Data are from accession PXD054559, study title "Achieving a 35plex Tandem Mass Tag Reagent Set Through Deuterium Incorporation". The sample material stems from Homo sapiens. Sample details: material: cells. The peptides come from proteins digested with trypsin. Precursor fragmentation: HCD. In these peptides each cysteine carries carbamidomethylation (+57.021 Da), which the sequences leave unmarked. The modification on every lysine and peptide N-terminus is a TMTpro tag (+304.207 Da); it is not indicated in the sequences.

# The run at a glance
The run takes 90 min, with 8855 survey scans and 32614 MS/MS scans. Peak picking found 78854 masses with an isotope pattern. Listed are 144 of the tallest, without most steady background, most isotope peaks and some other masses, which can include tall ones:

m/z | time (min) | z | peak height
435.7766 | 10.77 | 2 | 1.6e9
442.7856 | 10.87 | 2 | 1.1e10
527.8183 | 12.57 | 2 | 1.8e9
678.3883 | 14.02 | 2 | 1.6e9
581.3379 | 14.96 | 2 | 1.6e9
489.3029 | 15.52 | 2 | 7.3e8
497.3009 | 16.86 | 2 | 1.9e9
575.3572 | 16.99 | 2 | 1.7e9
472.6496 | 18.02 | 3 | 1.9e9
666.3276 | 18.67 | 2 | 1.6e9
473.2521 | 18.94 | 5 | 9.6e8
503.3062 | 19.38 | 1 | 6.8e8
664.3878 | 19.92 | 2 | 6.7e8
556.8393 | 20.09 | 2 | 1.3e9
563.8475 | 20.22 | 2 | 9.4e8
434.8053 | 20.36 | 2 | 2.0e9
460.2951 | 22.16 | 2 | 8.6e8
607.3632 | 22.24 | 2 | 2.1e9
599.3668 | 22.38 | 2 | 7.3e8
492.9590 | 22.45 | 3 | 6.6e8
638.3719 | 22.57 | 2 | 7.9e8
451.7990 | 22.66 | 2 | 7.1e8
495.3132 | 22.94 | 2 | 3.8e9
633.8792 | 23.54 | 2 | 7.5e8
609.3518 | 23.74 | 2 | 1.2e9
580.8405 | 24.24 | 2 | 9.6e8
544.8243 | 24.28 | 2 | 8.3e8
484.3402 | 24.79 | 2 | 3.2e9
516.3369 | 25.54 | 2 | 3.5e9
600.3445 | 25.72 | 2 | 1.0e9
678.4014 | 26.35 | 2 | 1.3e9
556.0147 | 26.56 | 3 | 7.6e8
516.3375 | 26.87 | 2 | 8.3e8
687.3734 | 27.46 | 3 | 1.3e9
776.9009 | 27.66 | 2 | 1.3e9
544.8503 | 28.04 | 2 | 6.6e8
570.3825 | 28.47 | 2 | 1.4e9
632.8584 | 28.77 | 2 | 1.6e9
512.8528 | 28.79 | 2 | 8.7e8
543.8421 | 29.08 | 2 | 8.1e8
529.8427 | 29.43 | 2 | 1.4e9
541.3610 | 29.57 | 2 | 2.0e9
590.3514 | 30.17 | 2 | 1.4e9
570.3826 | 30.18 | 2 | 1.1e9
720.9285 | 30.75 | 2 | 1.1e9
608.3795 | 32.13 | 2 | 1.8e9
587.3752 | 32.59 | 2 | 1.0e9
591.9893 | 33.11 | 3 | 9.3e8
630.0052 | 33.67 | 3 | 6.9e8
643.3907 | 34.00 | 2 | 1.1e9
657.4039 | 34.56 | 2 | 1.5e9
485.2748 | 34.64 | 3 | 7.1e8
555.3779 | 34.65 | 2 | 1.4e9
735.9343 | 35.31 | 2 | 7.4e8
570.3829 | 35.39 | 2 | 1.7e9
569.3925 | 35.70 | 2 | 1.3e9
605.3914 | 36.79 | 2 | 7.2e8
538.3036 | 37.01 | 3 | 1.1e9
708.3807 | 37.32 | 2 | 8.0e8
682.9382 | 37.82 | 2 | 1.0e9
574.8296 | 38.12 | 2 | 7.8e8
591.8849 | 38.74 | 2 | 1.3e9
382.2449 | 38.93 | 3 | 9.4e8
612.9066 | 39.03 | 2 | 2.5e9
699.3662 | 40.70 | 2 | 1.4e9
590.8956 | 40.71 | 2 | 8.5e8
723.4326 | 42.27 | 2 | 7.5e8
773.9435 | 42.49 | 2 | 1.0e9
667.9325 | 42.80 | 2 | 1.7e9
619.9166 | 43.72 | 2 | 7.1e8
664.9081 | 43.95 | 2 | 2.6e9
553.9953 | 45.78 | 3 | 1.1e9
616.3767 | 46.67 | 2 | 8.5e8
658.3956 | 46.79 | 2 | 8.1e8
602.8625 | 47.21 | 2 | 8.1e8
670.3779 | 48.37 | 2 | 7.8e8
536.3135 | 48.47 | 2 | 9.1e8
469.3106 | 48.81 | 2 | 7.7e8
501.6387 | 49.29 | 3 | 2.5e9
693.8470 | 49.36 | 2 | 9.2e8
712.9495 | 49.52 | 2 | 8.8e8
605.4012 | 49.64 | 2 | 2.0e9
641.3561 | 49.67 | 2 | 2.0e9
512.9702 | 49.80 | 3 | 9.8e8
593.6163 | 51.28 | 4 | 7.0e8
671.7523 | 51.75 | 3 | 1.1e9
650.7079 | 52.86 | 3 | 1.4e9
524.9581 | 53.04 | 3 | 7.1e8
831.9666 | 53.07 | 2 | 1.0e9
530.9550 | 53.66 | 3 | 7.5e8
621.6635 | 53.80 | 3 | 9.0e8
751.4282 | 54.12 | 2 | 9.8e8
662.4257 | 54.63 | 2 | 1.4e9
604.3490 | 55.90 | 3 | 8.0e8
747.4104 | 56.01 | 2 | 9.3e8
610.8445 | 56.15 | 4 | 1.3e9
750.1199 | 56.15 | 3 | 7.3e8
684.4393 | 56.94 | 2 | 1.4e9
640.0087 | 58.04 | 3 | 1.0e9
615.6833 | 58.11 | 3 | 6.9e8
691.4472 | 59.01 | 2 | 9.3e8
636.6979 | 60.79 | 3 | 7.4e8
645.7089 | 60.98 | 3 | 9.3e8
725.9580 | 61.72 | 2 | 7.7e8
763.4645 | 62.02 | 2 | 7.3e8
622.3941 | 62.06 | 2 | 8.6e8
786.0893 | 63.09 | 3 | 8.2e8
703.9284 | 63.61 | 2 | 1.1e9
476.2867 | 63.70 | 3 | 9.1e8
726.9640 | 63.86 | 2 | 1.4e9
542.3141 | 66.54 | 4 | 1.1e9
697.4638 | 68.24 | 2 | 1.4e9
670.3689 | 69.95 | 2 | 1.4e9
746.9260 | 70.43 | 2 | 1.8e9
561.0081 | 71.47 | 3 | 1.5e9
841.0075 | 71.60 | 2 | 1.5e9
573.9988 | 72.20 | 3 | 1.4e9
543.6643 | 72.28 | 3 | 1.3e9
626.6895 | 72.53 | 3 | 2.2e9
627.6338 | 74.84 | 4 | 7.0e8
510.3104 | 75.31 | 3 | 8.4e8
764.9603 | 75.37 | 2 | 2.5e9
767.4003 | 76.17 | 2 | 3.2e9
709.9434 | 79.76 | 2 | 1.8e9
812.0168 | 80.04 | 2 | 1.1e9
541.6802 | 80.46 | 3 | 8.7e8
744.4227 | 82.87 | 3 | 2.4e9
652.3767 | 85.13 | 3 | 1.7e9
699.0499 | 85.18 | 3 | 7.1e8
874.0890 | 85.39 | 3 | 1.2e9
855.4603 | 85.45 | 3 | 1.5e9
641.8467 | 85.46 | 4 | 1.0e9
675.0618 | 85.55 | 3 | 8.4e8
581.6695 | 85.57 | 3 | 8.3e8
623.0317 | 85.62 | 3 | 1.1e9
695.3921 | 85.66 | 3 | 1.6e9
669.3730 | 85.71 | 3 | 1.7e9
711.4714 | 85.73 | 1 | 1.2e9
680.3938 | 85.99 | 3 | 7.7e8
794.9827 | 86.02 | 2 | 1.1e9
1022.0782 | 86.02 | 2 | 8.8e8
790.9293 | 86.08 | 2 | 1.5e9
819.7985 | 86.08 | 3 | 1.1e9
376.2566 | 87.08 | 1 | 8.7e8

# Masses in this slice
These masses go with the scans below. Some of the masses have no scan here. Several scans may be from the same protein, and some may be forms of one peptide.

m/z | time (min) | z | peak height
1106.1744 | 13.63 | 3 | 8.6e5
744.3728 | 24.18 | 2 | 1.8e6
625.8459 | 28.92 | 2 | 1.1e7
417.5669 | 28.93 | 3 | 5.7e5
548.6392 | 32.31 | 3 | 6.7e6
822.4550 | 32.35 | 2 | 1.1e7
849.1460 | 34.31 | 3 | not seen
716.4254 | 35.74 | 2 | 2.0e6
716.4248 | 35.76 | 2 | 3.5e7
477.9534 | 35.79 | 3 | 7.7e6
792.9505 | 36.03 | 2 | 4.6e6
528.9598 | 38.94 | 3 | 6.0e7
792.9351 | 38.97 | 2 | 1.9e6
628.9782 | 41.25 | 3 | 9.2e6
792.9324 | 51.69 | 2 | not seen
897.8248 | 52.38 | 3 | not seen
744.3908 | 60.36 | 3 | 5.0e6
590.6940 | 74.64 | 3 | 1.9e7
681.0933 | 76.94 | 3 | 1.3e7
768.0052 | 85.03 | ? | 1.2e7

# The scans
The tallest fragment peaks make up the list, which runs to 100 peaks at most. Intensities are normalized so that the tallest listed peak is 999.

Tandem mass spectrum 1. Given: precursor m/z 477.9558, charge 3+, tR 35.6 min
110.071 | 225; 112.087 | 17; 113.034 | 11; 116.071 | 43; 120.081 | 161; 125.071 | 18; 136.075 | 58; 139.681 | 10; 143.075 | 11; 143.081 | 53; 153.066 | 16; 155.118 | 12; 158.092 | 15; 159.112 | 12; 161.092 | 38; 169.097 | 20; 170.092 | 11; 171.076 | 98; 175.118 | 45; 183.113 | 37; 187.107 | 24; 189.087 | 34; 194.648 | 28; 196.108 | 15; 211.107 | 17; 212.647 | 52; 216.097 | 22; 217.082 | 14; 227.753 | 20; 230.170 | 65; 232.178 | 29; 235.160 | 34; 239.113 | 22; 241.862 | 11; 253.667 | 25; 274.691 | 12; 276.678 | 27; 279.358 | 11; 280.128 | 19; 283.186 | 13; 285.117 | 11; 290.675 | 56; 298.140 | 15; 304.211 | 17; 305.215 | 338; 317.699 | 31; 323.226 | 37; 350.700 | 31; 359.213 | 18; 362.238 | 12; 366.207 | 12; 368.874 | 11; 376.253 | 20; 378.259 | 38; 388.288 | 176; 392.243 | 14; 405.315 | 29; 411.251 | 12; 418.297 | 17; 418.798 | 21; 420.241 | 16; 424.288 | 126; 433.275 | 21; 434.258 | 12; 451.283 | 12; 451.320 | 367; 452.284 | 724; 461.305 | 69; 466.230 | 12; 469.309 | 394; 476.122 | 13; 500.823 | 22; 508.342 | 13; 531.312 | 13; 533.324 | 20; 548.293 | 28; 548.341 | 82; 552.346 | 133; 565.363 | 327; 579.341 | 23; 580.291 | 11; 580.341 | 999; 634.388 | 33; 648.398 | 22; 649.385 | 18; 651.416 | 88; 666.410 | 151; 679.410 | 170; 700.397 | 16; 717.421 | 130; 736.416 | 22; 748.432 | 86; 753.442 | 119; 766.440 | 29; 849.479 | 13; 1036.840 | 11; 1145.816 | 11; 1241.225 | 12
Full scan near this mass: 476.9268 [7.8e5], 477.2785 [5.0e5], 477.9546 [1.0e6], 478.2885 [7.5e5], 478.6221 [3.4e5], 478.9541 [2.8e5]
Labelled peaks:
451.320,y(1)
565.363,y(2)
283.186,y(2)++
666.410,y(3)
753.442,y(4)
452.284,b(1)
580.341,b(2)
679.410,b(3)
766.440,b(4)
548.341,y(2)-NH3
648.398,y(3)-H2O
649.385,y(3)-NH3
736.416,y(4)-NH3
748.432,b(4)-H2O
849.479,b(5)-H2O
424.288,a(1)
552.346,a(2)
651.416,a(3)
159.112,int(VS-CO)
161.092,int(ST-CO)
169.097,int(VS-H2O)
171.076,int(ST-H2O)
187.107,int(VS)
189.087,int(ST)
216.097,int(TN)
120.081,imm. F
305.215,cleaved tag
Interpretation: FQVSTNK
Match probability: 0.90
Protein: Structural maintenance of chromosomes flexible hinge domain-containing protein 1 (SMCHD1, A6NHR9)

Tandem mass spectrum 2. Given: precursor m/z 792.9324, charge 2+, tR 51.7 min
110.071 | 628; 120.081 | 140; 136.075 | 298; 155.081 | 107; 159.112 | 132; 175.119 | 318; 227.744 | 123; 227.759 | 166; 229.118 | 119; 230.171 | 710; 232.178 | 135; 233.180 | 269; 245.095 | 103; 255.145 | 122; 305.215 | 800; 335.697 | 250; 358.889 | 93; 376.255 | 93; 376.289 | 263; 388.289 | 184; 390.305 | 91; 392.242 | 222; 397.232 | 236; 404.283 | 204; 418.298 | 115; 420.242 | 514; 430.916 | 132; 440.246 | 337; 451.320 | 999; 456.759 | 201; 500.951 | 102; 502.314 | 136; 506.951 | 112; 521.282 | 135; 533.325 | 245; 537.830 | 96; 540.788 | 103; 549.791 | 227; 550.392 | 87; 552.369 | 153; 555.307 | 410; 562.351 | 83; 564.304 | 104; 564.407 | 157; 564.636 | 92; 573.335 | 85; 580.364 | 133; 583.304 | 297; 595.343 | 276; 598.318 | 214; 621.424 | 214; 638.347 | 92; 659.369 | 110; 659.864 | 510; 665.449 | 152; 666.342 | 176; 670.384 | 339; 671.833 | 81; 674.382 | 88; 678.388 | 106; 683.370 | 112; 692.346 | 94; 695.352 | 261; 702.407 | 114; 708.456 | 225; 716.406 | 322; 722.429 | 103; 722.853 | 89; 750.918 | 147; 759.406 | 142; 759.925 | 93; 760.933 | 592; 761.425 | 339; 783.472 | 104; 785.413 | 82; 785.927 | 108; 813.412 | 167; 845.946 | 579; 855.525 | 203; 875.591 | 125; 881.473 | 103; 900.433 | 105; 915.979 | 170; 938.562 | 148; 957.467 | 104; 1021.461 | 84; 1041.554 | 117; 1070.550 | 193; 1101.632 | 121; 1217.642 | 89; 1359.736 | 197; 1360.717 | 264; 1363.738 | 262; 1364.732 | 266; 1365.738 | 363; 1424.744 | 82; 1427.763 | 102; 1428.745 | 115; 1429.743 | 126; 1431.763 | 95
Labelled peaks:
451.320,y(1)
564.407,y(2)
621.424,y(3)
708.456,y(4)
855.525,y(5)
420.242,b(1)
583.304,b(2)
1021.461,b(6)
938.562,y(6)-CH4SO
1101.632,y(7)-CH4SO
666.342,b(3)-CH4SO
813.412,b(4)-CH4SO
957.467,b(6)-CH4SO
1070.550,b(7)-CH4SO
392.242,a(1)
555.307,a(2)
760.933,precursor-CH4SO++
120.081,imm. F
136.075,imm. Y
305.215,cleaved tag
Interpretation: DYM[Oxidation]FSGLK
Match probability: 0.99
Protein: Protein XRP2 (RP2, O75695)

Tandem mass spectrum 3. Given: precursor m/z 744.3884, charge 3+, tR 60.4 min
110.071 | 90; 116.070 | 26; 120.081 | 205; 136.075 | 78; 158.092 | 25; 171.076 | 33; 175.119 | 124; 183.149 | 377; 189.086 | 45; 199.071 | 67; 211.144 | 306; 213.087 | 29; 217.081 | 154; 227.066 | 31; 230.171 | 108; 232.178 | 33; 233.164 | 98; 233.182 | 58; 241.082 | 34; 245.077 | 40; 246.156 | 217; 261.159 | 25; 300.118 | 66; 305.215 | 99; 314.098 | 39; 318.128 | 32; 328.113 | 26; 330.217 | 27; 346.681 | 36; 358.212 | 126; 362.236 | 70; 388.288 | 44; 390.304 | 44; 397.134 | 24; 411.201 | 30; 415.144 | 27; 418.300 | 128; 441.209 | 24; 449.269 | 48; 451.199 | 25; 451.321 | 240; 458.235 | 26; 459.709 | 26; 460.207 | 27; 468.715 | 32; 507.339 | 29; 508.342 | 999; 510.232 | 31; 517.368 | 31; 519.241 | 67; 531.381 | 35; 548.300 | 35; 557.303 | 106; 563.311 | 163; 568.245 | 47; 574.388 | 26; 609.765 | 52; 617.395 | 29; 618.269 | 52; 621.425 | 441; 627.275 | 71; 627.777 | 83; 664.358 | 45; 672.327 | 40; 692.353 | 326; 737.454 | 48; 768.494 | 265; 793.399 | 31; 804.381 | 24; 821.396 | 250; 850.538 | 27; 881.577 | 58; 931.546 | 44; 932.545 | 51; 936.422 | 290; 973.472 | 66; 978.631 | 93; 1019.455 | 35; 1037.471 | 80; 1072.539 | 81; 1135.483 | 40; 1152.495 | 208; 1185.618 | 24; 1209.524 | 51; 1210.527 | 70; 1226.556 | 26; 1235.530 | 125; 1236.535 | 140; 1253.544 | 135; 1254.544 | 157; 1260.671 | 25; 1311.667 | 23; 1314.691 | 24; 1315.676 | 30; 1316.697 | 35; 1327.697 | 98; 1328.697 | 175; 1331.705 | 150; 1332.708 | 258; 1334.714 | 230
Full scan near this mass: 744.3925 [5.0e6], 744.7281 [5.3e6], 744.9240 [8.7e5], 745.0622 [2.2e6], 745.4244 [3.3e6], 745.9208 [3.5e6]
Labelled peaks:
451.321,y(1)
508.342,y(2)
621.425,y(3)
768.494,y(4)
881.577,y(5)
978.631,y(6)
362.236,b(1)
449.269,b(2)
563.311,b(3)
692.353,b(4)
821.396,b(5)
936.422,b(6)
1037.471,b(7)
1152.495,b(8)
1253.544,b(9)
1019.455,b(7)-H2O
1235.530,b(9)-H2O
664.358,a(4)
793.399,a(5)
183.149,int(PL-CO)
189.086,int(DT-CO)
199.071,int(DT-H2O)
211.144,int(PL)
217.081,int(DT)
227.066,int(ED-H2O)
233.164,int(LF-CO)
245.077,int(ED)
261.159,int(LF)
300.118,int(TDT-H2O)
318.128,int(TDT)
358.212,int(PLF)
120.081,imm. F
305.215,cleaved tag
1236.535,b(9)-H2O isotope
1254.544,b(9) isotope
Interpretation: GSNEEDTDTPLFIGK
Match probability: 0.90
Protein: Structural maintenance of chromosomes flexible hinge domain-containing protein 1 (SMCHD1, A6NHR9)

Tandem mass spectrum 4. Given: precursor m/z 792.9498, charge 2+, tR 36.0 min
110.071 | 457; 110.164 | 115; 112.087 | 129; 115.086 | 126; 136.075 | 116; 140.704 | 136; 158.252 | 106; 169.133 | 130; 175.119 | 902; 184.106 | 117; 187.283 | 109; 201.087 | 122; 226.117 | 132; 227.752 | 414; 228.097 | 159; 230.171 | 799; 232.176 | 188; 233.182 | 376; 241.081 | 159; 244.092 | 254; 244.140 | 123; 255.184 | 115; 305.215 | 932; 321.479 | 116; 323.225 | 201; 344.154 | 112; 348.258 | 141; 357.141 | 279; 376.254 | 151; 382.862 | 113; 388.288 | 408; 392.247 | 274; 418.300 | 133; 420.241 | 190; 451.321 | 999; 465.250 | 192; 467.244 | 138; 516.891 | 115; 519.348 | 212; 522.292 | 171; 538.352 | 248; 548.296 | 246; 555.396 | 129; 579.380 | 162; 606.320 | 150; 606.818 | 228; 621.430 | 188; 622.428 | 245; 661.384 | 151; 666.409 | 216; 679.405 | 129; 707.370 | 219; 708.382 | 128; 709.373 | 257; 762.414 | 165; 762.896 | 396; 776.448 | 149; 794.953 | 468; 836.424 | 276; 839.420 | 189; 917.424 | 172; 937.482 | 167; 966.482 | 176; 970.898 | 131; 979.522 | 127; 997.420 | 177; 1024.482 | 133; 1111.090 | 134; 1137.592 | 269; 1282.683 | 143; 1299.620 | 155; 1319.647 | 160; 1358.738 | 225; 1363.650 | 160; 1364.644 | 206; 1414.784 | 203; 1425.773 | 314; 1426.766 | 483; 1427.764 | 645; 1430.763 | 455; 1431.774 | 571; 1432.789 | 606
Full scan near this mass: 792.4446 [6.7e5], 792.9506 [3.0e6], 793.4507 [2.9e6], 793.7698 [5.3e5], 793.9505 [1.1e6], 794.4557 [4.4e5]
Labelled peaks: no ion series assigned
Interpretation: unassigned

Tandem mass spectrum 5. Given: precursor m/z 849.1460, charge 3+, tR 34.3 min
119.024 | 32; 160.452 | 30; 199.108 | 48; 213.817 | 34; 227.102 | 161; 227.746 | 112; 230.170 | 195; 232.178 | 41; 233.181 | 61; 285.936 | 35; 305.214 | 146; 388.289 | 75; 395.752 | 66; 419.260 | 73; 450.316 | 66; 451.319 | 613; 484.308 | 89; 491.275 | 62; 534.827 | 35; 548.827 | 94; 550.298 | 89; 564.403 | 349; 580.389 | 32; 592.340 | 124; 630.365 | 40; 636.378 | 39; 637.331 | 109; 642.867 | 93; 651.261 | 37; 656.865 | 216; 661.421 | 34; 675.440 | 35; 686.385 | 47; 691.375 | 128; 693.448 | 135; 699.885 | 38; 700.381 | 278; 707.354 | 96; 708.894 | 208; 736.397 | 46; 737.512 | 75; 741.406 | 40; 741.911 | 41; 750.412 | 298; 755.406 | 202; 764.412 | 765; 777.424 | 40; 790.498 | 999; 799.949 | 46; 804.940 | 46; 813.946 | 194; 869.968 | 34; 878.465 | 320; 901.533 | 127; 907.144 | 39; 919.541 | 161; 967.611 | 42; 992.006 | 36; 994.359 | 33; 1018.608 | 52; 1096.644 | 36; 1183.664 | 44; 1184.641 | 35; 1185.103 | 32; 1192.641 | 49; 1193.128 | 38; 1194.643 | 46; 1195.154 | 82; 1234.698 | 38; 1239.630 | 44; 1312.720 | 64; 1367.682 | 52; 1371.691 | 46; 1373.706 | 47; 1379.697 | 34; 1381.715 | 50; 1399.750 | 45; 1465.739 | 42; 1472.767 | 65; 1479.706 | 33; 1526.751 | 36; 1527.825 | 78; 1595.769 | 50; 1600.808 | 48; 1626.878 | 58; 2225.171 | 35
Labelled peaks:
451.319,y(1)
564.403,y(2)
693.448,y(3)
790.498,y(4)
395.752,y(4)++
919.541,y(5)
1018.608,y(6)
737.512,b(1)
967.611,b(3)
484.308,b(3)++
1096.644,b(4)
548.827,b(4)++
592.340,b(5)++
1312.720,b(6)
656.865,b(6)++
1399.750,b(7)
700.381,b(7)++
1527.825,b(8)
764.412,b(8)++
1626.878,b(9)
813.946,b(9)++
878.465,b(10)++
675.440,y(3)-H2O
901.533,y(5)-H2O
691.375,b(7)-H2O++
755.406,b(8)-H2O++
804.940,b(9)-H2O++
199.108,int(EP-CO)
227.102,int(EP)
305.214,cleaved tag
Interpretation: KTEESESQVEPEIK
Match probability: 0.99
Protein: Sentrin-specific protease 6 (SENP6, Q9GZR1)

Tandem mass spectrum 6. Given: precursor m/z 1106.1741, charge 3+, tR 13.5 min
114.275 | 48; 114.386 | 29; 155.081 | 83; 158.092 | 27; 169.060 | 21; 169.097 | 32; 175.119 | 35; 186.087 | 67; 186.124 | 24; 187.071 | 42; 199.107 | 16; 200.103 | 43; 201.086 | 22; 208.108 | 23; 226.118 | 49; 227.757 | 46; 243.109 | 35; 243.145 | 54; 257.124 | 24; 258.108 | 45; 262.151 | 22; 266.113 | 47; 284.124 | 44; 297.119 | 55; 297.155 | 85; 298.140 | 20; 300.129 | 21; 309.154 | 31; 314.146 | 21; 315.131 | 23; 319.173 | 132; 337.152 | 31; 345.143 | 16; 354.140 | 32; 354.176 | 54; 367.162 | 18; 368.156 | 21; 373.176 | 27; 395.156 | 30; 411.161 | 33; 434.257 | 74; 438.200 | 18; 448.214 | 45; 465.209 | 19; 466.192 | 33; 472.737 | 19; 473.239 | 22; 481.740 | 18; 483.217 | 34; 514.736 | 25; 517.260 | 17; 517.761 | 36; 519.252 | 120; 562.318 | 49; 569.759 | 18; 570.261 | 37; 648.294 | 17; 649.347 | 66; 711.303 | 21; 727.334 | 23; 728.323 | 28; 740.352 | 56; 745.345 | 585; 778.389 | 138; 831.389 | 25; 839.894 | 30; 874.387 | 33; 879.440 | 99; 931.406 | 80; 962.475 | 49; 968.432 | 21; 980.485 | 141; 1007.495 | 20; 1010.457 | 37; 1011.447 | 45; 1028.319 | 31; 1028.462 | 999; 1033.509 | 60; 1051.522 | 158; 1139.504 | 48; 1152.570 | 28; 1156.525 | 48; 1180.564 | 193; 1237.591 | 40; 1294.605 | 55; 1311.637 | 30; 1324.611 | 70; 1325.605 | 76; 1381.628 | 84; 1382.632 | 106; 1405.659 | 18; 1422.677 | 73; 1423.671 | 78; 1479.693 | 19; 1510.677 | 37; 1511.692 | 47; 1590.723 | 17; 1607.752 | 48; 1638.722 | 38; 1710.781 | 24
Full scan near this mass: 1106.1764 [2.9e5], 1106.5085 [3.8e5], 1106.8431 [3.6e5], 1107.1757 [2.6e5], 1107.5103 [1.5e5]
Labelled peaks:
175.119,y(1)
262.151,y(2)
319.173,y(3)
448.214,y(4)
519.252,y(5)
648.294,y(6)
745.345,y(7)
373.176,y(7)++
874.387,y(8)
931.406,y(9)
1028.462,y(10)
514.736,y(10)++
1156.525,y(11)
1324.611,y(13)
1381.628,y(14)
1510.677,y(15)
1638.722,y(16)
434.257,b(1)
562.318,b(2)
649.347,b(3)
778.389,b(4)
879.440,b(5)
980.485,b(6)
1051.522,b(7)
1180.564,b(8)
1237.591,b(9)
1294.605,b(10)
1422.677,b(11)
1479.693,b(12)
1607.752,b(13)
158.092,y(1)-NH3
727.334,y(7)-H2O
728.323,y(7)-NH3
1010.457,y(10)-H2O
1011.447,y(10)-NH3
1139.504,y(11)-NH3
569.759,y(11)-H2O++
962.475,b(6)-H2O
1033.509,b(7)-H2O
1590.723,b(13)-NH3
1152.570,a(8)
155.081,int(GP)
169.060,int(EG-H2O)
169.097,int(PA)
186.087,int(GQ)
187.071,int(EG)
200.103,int(QA)
201.086,int(AE)
226.118,int(QP)
243.109,int(GGQ)
257.124,int(GQA)
258.108,int(QE)
266.113,int(EGP-H2O)
284.124,int(EGP)
297.119,int(QEG-H2O)
297.155,int(PAQ)
298.140,int(PEA)
300.129,int(GGQG)
314.146,int(QGQ)
315.131,int(QEG)
345.143,int(QSE)
354.176,int(GPAQ)
1325.605,y(13) isotope
1382.632,y(14) isotope
1423.671,b(11) isotope
1511.692,y(15) isotope
Interpretation: EQSETTAEGGQGQAQEGPAQPGEPEAEGSR
Match probability: 0.99
Protein: Ras and Rab interactor 1 (RIN1, Q13671)

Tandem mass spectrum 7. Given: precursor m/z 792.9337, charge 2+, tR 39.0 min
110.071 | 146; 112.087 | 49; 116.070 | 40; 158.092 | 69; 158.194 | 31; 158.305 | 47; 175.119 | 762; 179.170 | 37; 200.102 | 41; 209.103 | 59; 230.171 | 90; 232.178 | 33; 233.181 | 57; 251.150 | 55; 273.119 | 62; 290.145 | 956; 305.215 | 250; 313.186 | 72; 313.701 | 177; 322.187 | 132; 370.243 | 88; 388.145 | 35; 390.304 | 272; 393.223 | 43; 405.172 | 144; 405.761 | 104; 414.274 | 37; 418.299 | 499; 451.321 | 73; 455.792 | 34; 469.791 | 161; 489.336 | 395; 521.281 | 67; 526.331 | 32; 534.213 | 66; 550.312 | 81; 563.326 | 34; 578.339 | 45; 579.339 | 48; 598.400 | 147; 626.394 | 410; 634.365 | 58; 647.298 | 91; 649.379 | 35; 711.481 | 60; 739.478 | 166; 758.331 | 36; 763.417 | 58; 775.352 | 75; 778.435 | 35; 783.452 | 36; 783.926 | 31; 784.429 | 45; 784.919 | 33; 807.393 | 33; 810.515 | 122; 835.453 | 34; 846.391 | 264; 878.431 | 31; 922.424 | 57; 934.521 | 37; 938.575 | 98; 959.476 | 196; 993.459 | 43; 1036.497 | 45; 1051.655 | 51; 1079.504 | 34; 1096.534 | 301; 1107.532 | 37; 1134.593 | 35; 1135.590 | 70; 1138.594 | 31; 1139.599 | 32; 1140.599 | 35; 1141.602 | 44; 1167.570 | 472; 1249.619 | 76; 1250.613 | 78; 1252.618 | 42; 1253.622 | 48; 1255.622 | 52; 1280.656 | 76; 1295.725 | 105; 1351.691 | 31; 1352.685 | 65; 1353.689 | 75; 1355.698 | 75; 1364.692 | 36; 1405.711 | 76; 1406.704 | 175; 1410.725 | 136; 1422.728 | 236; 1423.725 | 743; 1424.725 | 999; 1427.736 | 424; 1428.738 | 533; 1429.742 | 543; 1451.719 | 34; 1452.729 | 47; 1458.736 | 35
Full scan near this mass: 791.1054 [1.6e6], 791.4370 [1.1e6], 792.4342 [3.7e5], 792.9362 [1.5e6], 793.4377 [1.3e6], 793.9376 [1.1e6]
Labelled peaks:
175.119,y(1)
290.145,y(2)
405.172,y(3)
534.213,y(4)
647.298,y(5)
775.352,y(6)
846.391,y(7)
959.476,y(8)
1096.534,y(9)
1167.570,y(10)
418.299,b(1)
489.336,b(2)
626.394,b(3)
739.478,b(4)
810.515,b(5)
405.761,b(5)++
938.575,b(6)
469.791,b(6)++
1051.655,b(7)
526.331,b(7)++
1295.725,b(9)
158.092,y(1)-NH3
273.119,y(2)-NH3
388.145,y(3)-NH3
758.331,y(6)-NH3
1079.504,y(9)-NH3
390.304,a(1)
598.400,a(3)
711.481,a(4)
783.926,precursor-H2O++
784.429,precursor-NH3++
200.102,int(AQ)
209.103,int(AH)
251.150,int(HL)
313.186,int(LAQ)
322.187,int(AHL)
393.223,int(AHLA)
110.071,imm. H
112.087,imm. R-NH3
305.215,cleaved tag
Interpretation: IAHLAQIEDDR
Match probability: 0.99
Protein: Structural maintenance of chromosomes flexible hinge domain-containing protein 1 (SMCHD1, A6NHR9)

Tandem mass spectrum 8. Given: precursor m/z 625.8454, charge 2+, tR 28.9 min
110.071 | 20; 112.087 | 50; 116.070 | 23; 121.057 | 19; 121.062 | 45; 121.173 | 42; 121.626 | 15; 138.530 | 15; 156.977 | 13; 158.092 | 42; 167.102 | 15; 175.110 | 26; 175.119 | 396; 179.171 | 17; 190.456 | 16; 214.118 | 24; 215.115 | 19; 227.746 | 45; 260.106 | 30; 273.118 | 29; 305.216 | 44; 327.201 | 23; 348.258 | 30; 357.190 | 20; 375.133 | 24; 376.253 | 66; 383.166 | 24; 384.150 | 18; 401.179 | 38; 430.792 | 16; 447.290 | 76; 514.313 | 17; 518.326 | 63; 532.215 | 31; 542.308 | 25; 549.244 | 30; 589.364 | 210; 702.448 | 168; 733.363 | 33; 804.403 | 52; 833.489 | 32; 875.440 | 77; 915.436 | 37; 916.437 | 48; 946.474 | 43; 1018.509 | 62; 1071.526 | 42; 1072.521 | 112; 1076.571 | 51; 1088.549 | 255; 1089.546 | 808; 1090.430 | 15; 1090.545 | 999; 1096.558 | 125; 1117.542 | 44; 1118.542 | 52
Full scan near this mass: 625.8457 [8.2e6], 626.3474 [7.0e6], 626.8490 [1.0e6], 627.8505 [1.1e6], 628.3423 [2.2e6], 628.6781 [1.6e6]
Labelled peaks:
175.119,y(1)
549.244,y(4)
733.363,y(6)
804.403,y(7)
875.440,y(8)
376.253,b(1)
447.290,b(2)
518.326,b(3)
589.364,b(4)
702.448,b(5)
833.489,b(6)
1076.571,b(8)
158.092,y(1)-NH3
273.118,y(2)-NH3
401.179,y(3)-NH3
532.215,y(4)-NH3
348.258,a(1)
214.118,int(AAA)
327.201,int(AAAL)
375.133,int(MQD)
112.087,imm. R-NH3
305.216,cleaved tag
Interpretation: AAAALMQDR
Match probability: 0.99
Protein: Ras and Rab interactor 1 (RIN1, Q13671)

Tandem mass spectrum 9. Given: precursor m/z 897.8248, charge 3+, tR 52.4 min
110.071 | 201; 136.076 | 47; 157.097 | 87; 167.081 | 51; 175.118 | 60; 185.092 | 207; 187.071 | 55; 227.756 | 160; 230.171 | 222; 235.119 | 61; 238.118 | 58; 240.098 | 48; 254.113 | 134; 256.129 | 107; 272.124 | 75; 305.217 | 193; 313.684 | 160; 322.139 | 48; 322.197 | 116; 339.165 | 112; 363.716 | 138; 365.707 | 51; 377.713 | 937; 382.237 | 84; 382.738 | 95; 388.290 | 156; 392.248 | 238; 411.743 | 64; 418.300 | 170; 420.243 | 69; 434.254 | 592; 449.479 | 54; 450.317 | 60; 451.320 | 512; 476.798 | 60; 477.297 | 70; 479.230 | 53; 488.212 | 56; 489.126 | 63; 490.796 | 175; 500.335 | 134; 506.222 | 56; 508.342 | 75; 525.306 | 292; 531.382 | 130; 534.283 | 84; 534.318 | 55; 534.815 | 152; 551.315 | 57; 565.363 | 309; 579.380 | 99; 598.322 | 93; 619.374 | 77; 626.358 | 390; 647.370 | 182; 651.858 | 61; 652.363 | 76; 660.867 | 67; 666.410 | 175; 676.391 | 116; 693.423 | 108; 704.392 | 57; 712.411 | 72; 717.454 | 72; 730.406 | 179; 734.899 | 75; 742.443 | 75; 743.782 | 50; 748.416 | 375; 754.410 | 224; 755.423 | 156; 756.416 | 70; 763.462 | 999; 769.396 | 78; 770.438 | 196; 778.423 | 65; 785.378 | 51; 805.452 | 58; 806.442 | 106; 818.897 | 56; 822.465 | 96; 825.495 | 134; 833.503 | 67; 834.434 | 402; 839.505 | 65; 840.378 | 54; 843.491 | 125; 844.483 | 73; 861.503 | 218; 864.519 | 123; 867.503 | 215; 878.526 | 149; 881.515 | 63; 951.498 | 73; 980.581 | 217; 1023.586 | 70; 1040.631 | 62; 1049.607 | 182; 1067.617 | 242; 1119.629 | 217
Labelled peaks:
451.320,y(1)
579.380,y(2)
666.410,y(3)
763.462,y(4)
382.237,y(4)++
864.519,y(5)
1119.629,y(8)
392.248,b(1)
626.358,b(3)
313.684,b(3)++
754.410,b(4)
377.713,b(4)++
867.503,b(5)
434.254,b(5)++
980.581,b(6)
490.796,b(6)++
1067.617,b(7)
534.318,b(7)++
551.315,y(8)-H2O++
1049.607,b(7)-H2O
525.306,b(7)-H2O++
660.867,b(10)-H2O++
734.899,b(11)-NH3++
839.505,a(5)
157.097,int(SP-CO)
167.081,int(SP-H2O)
185.092,int(SP)
235.119,int(PH)
238.118,int(PSA-H2O)
254.113,int(SPS-H2O)
256.129,int(PSA)
272.124,int(SPS)
322.139,int(SSF)
506.222,int(PSSFS)
110.071,imm. H
305.217,cleaved tag
Interpretation: SPHQLLSPSSFSPSATPSQK
Match probability: 0.99
Protein: DNA polymerase alpha subunit B (POLA2, Q14181)

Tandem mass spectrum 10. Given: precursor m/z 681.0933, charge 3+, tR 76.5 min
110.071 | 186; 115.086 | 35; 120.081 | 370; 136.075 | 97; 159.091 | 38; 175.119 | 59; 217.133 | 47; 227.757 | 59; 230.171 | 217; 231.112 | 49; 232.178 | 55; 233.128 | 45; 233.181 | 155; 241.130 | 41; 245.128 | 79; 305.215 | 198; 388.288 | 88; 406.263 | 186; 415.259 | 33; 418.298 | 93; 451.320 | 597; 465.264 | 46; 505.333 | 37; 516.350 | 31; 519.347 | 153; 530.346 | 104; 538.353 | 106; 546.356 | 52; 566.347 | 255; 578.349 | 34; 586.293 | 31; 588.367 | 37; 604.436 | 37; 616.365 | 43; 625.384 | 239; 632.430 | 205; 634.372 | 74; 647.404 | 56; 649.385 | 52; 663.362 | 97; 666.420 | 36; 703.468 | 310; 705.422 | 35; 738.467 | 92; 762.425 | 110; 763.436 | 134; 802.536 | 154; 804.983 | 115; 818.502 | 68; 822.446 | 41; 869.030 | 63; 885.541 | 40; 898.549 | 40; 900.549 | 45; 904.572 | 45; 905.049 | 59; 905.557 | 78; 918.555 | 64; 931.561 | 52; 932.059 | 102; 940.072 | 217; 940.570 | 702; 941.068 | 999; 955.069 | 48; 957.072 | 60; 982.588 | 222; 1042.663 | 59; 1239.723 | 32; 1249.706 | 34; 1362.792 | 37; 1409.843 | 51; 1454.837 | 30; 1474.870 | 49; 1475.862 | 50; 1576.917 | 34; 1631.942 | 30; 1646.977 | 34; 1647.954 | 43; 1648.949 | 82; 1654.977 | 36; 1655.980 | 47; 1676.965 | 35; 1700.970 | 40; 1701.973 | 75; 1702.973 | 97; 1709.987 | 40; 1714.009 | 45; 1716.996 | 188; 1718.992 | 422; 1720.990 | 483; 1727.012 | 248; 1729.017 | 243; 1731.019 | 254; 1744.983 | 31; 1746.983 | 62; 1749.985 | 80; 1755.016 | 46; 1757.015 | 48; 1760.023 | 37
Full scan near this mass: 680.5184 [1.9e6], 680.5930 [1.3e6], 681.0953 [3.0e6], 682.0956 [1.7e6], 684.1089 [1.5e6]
Labelled peaks:
451.320,y(1)
538.353,y(2)
625.384,y(3)
738.467,y(4)
885.541,y(5)
982.588,y(6)
1409.843,y(10)
705.422,y(10)++
818.502,y(12)++
406.263,b(1)
519.347,b(2)
632.430,b(3)
703.468,b(4)
802.536,b(5)
530.346,b(7)++
1042.663,b(7)-NH3
604.436,a(3)
120.081,imm. F
305.215,cleaved tag
Interpretation: TLLAVTRPFISSK
Match probability: 0.50
Close rivals: TILAVTRPFISSK, 0.50
Protein: Protein prune homolog 2 (PRUNE2, Q8WUY3) (or a close relative)

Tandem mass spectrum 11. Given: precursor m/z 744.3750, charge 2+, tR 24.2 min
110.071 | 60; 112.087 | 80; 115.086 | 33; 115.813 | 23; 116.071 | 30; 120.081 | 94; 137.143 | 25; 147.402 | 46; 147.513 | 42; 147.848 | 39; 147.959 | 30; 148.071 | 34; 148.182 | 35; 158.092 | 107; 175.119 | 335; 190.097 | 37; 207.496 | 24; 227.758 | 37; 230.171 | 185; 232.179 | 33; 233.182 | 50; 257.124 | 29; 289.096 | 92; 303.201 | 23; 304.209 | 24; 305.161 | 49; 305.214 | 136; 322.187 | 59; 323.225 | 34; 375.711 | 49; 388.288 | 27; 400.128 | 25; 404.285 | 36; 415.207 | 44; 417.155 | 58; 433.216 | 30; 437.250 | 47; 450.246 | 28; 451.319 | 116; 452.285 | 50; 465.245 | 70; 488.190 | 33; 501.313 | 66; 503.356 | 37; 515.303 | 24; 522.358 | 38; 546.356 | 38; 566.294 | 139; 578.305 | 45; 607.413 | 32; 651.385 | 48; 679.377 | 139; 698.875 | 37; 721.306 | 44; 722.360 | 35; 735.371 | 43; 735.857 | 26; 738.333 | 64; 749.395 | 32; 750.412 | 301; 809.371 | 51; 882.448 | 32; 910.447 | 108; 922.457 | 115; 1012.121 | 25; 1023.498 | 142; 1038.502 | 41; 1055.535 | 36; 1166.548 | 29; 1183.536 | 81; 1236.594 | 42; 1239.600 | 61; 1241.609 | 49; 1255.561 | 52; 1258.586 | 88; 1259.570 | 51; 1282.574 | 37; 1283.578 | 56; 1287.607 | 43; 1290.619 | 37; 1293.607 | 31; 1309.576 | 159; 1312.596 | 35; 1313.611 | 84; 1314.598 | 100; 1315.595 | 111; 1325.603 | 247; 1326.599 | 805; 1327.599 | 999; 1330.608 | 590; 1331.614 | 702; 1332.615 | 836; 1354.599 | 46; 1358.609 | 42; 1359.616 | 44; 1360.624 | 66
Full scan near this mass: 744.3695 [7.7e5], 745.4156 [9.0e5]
Labelled peaks:
175.119,y(1)
322.187,y(2)
450.246,y(3)
578.305,y(4)
738.333,y(5)
809.371,y(6)
922.457,y(7)
1023.498,y(8)
465.245,b(1)
566.294,b(2)
679.377,b(3)
750.412,b(4)
910.447,b(5)
1038.502,b(6)
158.092,y(1)-NH3
305.161,y(2)-NH3
433.216,y(3)-NH3
721.306,y(5)-NH3
437.250,a(1)
651.385,a(3)
882.448,a(5)
735.371,precursor-H2O++
735.857,precursor-NH3++
417.155,int(CQQ)
488.190,int(ACQQ)
112.087,imm. R-NH3
120.081,imm. F
305.214,cleaved tag
Interpretation: CTLACQQFR
Match probability: 0.99
Protein: Protein XRP2 (RP2, O75695)

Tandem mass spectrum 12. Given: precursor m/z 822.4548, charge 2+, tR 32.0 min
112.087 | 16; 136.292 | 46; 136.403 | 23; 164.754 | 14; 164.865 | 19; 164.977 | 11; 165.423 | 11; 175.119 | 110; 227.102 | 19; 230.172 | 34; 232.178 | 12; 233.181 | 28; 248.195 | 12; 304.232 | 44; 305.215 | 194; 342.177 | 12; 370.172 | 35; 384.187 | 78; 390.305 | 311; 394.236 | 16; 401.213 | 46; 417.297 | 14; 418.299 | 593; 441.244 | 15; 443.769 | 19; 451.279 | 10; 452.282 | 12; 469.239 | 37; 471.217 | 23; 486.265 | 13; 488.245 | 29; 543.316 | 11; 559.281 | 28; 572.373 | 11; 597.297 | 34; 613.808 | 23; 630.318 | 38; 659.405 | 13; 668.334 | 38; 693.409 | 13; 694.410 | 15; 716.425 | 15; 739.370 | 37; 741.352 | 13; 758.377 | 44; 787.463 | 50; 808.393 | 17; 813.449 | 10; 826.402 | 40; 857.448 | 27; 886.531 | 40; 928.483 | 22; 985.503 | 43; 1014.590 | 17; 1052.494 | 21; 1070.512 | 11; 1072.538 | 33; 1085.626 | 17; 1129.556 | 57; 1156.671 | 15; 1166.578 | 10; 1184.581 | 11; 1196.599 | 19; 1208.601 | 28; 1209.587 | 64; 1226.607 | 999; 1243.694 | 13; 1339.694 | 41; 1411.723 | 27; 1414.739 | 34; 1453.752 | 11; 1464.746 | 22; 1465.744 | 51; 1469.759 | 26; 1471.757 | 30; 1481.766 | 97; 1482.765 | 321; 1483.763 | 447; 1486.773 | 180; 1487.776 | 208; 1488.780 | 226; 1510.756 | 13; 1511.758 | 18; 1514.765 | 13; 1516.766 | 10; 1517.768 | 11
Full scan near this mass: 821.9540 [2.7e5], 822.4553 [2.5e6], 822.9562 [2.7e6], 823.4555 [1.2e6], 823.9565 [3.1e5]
Labelled peaks:
175.119,y(1)
401.213,y(3)
488.245,y(4)
559.281,y(5)
630.318,y(6)
758.377,y(7)
857.448,y(8)
928.483,y(9)
985.503,y(10)
1072.538,y(11)
1129.556,y(12)
1226.607,y(13)
613.808,y(13)++
418.299,b(1)
572.373,b(3)
659.405,b(4)
716.425,b(5)
787.463,b(6)
886.531,b(7)
1014.590,b(8)
1085.626,b(9)
1156.671,b(10)
1243.694,b(11)
384.187,y(3)-NH3
471.217,y(4)-NH3
741.352,y(7)-NH3
1208.601,y(13)-H2O
1209.587,y(13)-NH3
390.305,a(1)
813.449,precursor-H2O++
227.102,int(PE)
370.172,int(PGSGA)
469.239,int(PGSGAV)
112.087,imm. R-NH3
305.215,cleaved tag
Interpretation: LPGSGAVQAASPER
Match probability: 0.99
Protein: Threonylcarbamoyl-AMP synthase (YRDC, Q86U90)

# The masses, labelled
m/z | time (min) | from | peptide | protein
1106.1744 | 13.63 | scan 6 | EQSETTAEGGQGQAQEGPAQPGEPEAEGSR | RIN1
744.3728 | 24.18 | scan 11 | CTLACQQFR | RP2
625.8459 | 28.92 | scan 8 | AAAALMQDR | RIN1
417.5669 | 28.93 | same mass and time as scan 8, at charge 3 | AAAALMQDR | RIN1
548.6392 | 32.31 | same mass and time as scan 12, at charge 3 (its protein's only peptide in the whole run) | LPGSGAVQAASPER | YRDC (rests on one peptide)
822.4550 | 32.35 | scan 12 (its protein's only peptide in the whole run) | LPGSGAVQAASPER | YRDC (rests on one peptide)
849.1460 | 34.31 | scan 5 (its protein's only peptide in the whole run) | KTEESESQVEPEIK | SENP6 (rests on one peptide)
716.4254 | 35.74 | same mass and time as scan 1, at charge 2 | FQVSTNK | SMCHD1
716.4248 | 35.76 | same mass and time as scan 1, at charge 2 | FQVSTNK | SMCHD1
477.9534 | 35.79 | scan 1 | FQVSTNK | SMCHD1
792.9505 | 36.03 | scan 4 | unlabelled | -
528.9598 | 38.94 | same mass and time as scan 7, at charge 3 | IAHLAQIEDDR | SMCHD1
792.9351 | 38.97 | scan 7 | IAHLAQIEDDR | SMCHD1
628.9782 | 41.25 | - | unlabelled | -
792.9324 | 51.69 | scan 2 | DYM[Oxidation]FSGLK | RP2
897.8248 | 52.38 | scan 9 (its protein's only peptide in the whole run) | SPHQLLSPSSFSPSATPSQK | POLA2 (rests on one peptide)
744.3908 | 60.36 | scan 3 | GSNEEDTDTPLFIGK | SMCHD1
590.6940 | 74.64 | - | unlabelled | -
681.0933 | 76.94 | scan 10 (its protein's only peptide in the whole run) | TLLAVTRPFISSK (I or L uncertain) | PRUNE2 (or a close relative) (rests on one peptide)
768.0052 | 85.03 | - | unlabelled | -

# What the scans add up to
- Scans 1, 3 and 7: 3 peptides of Structural maintenance of chromosomes flexible hinge domain-containing protein 1 (SMCHD1, A6NHR9). These scans cover residues 519-525, 1543-1557 and 1726-1736 of its 2005 residues.
- Scans 2 and 11: 2 peptides of Protein XRP2 (RP2, O75695). These scans cover residues 39-46 and 110-118 of its 350 residues.
- Scans 6 and 8: 2 peptides of Ras and Rab interactor 1 (RIN1, Q13671). These scans cover residues 367-375 and 750-779 of its 783 residues.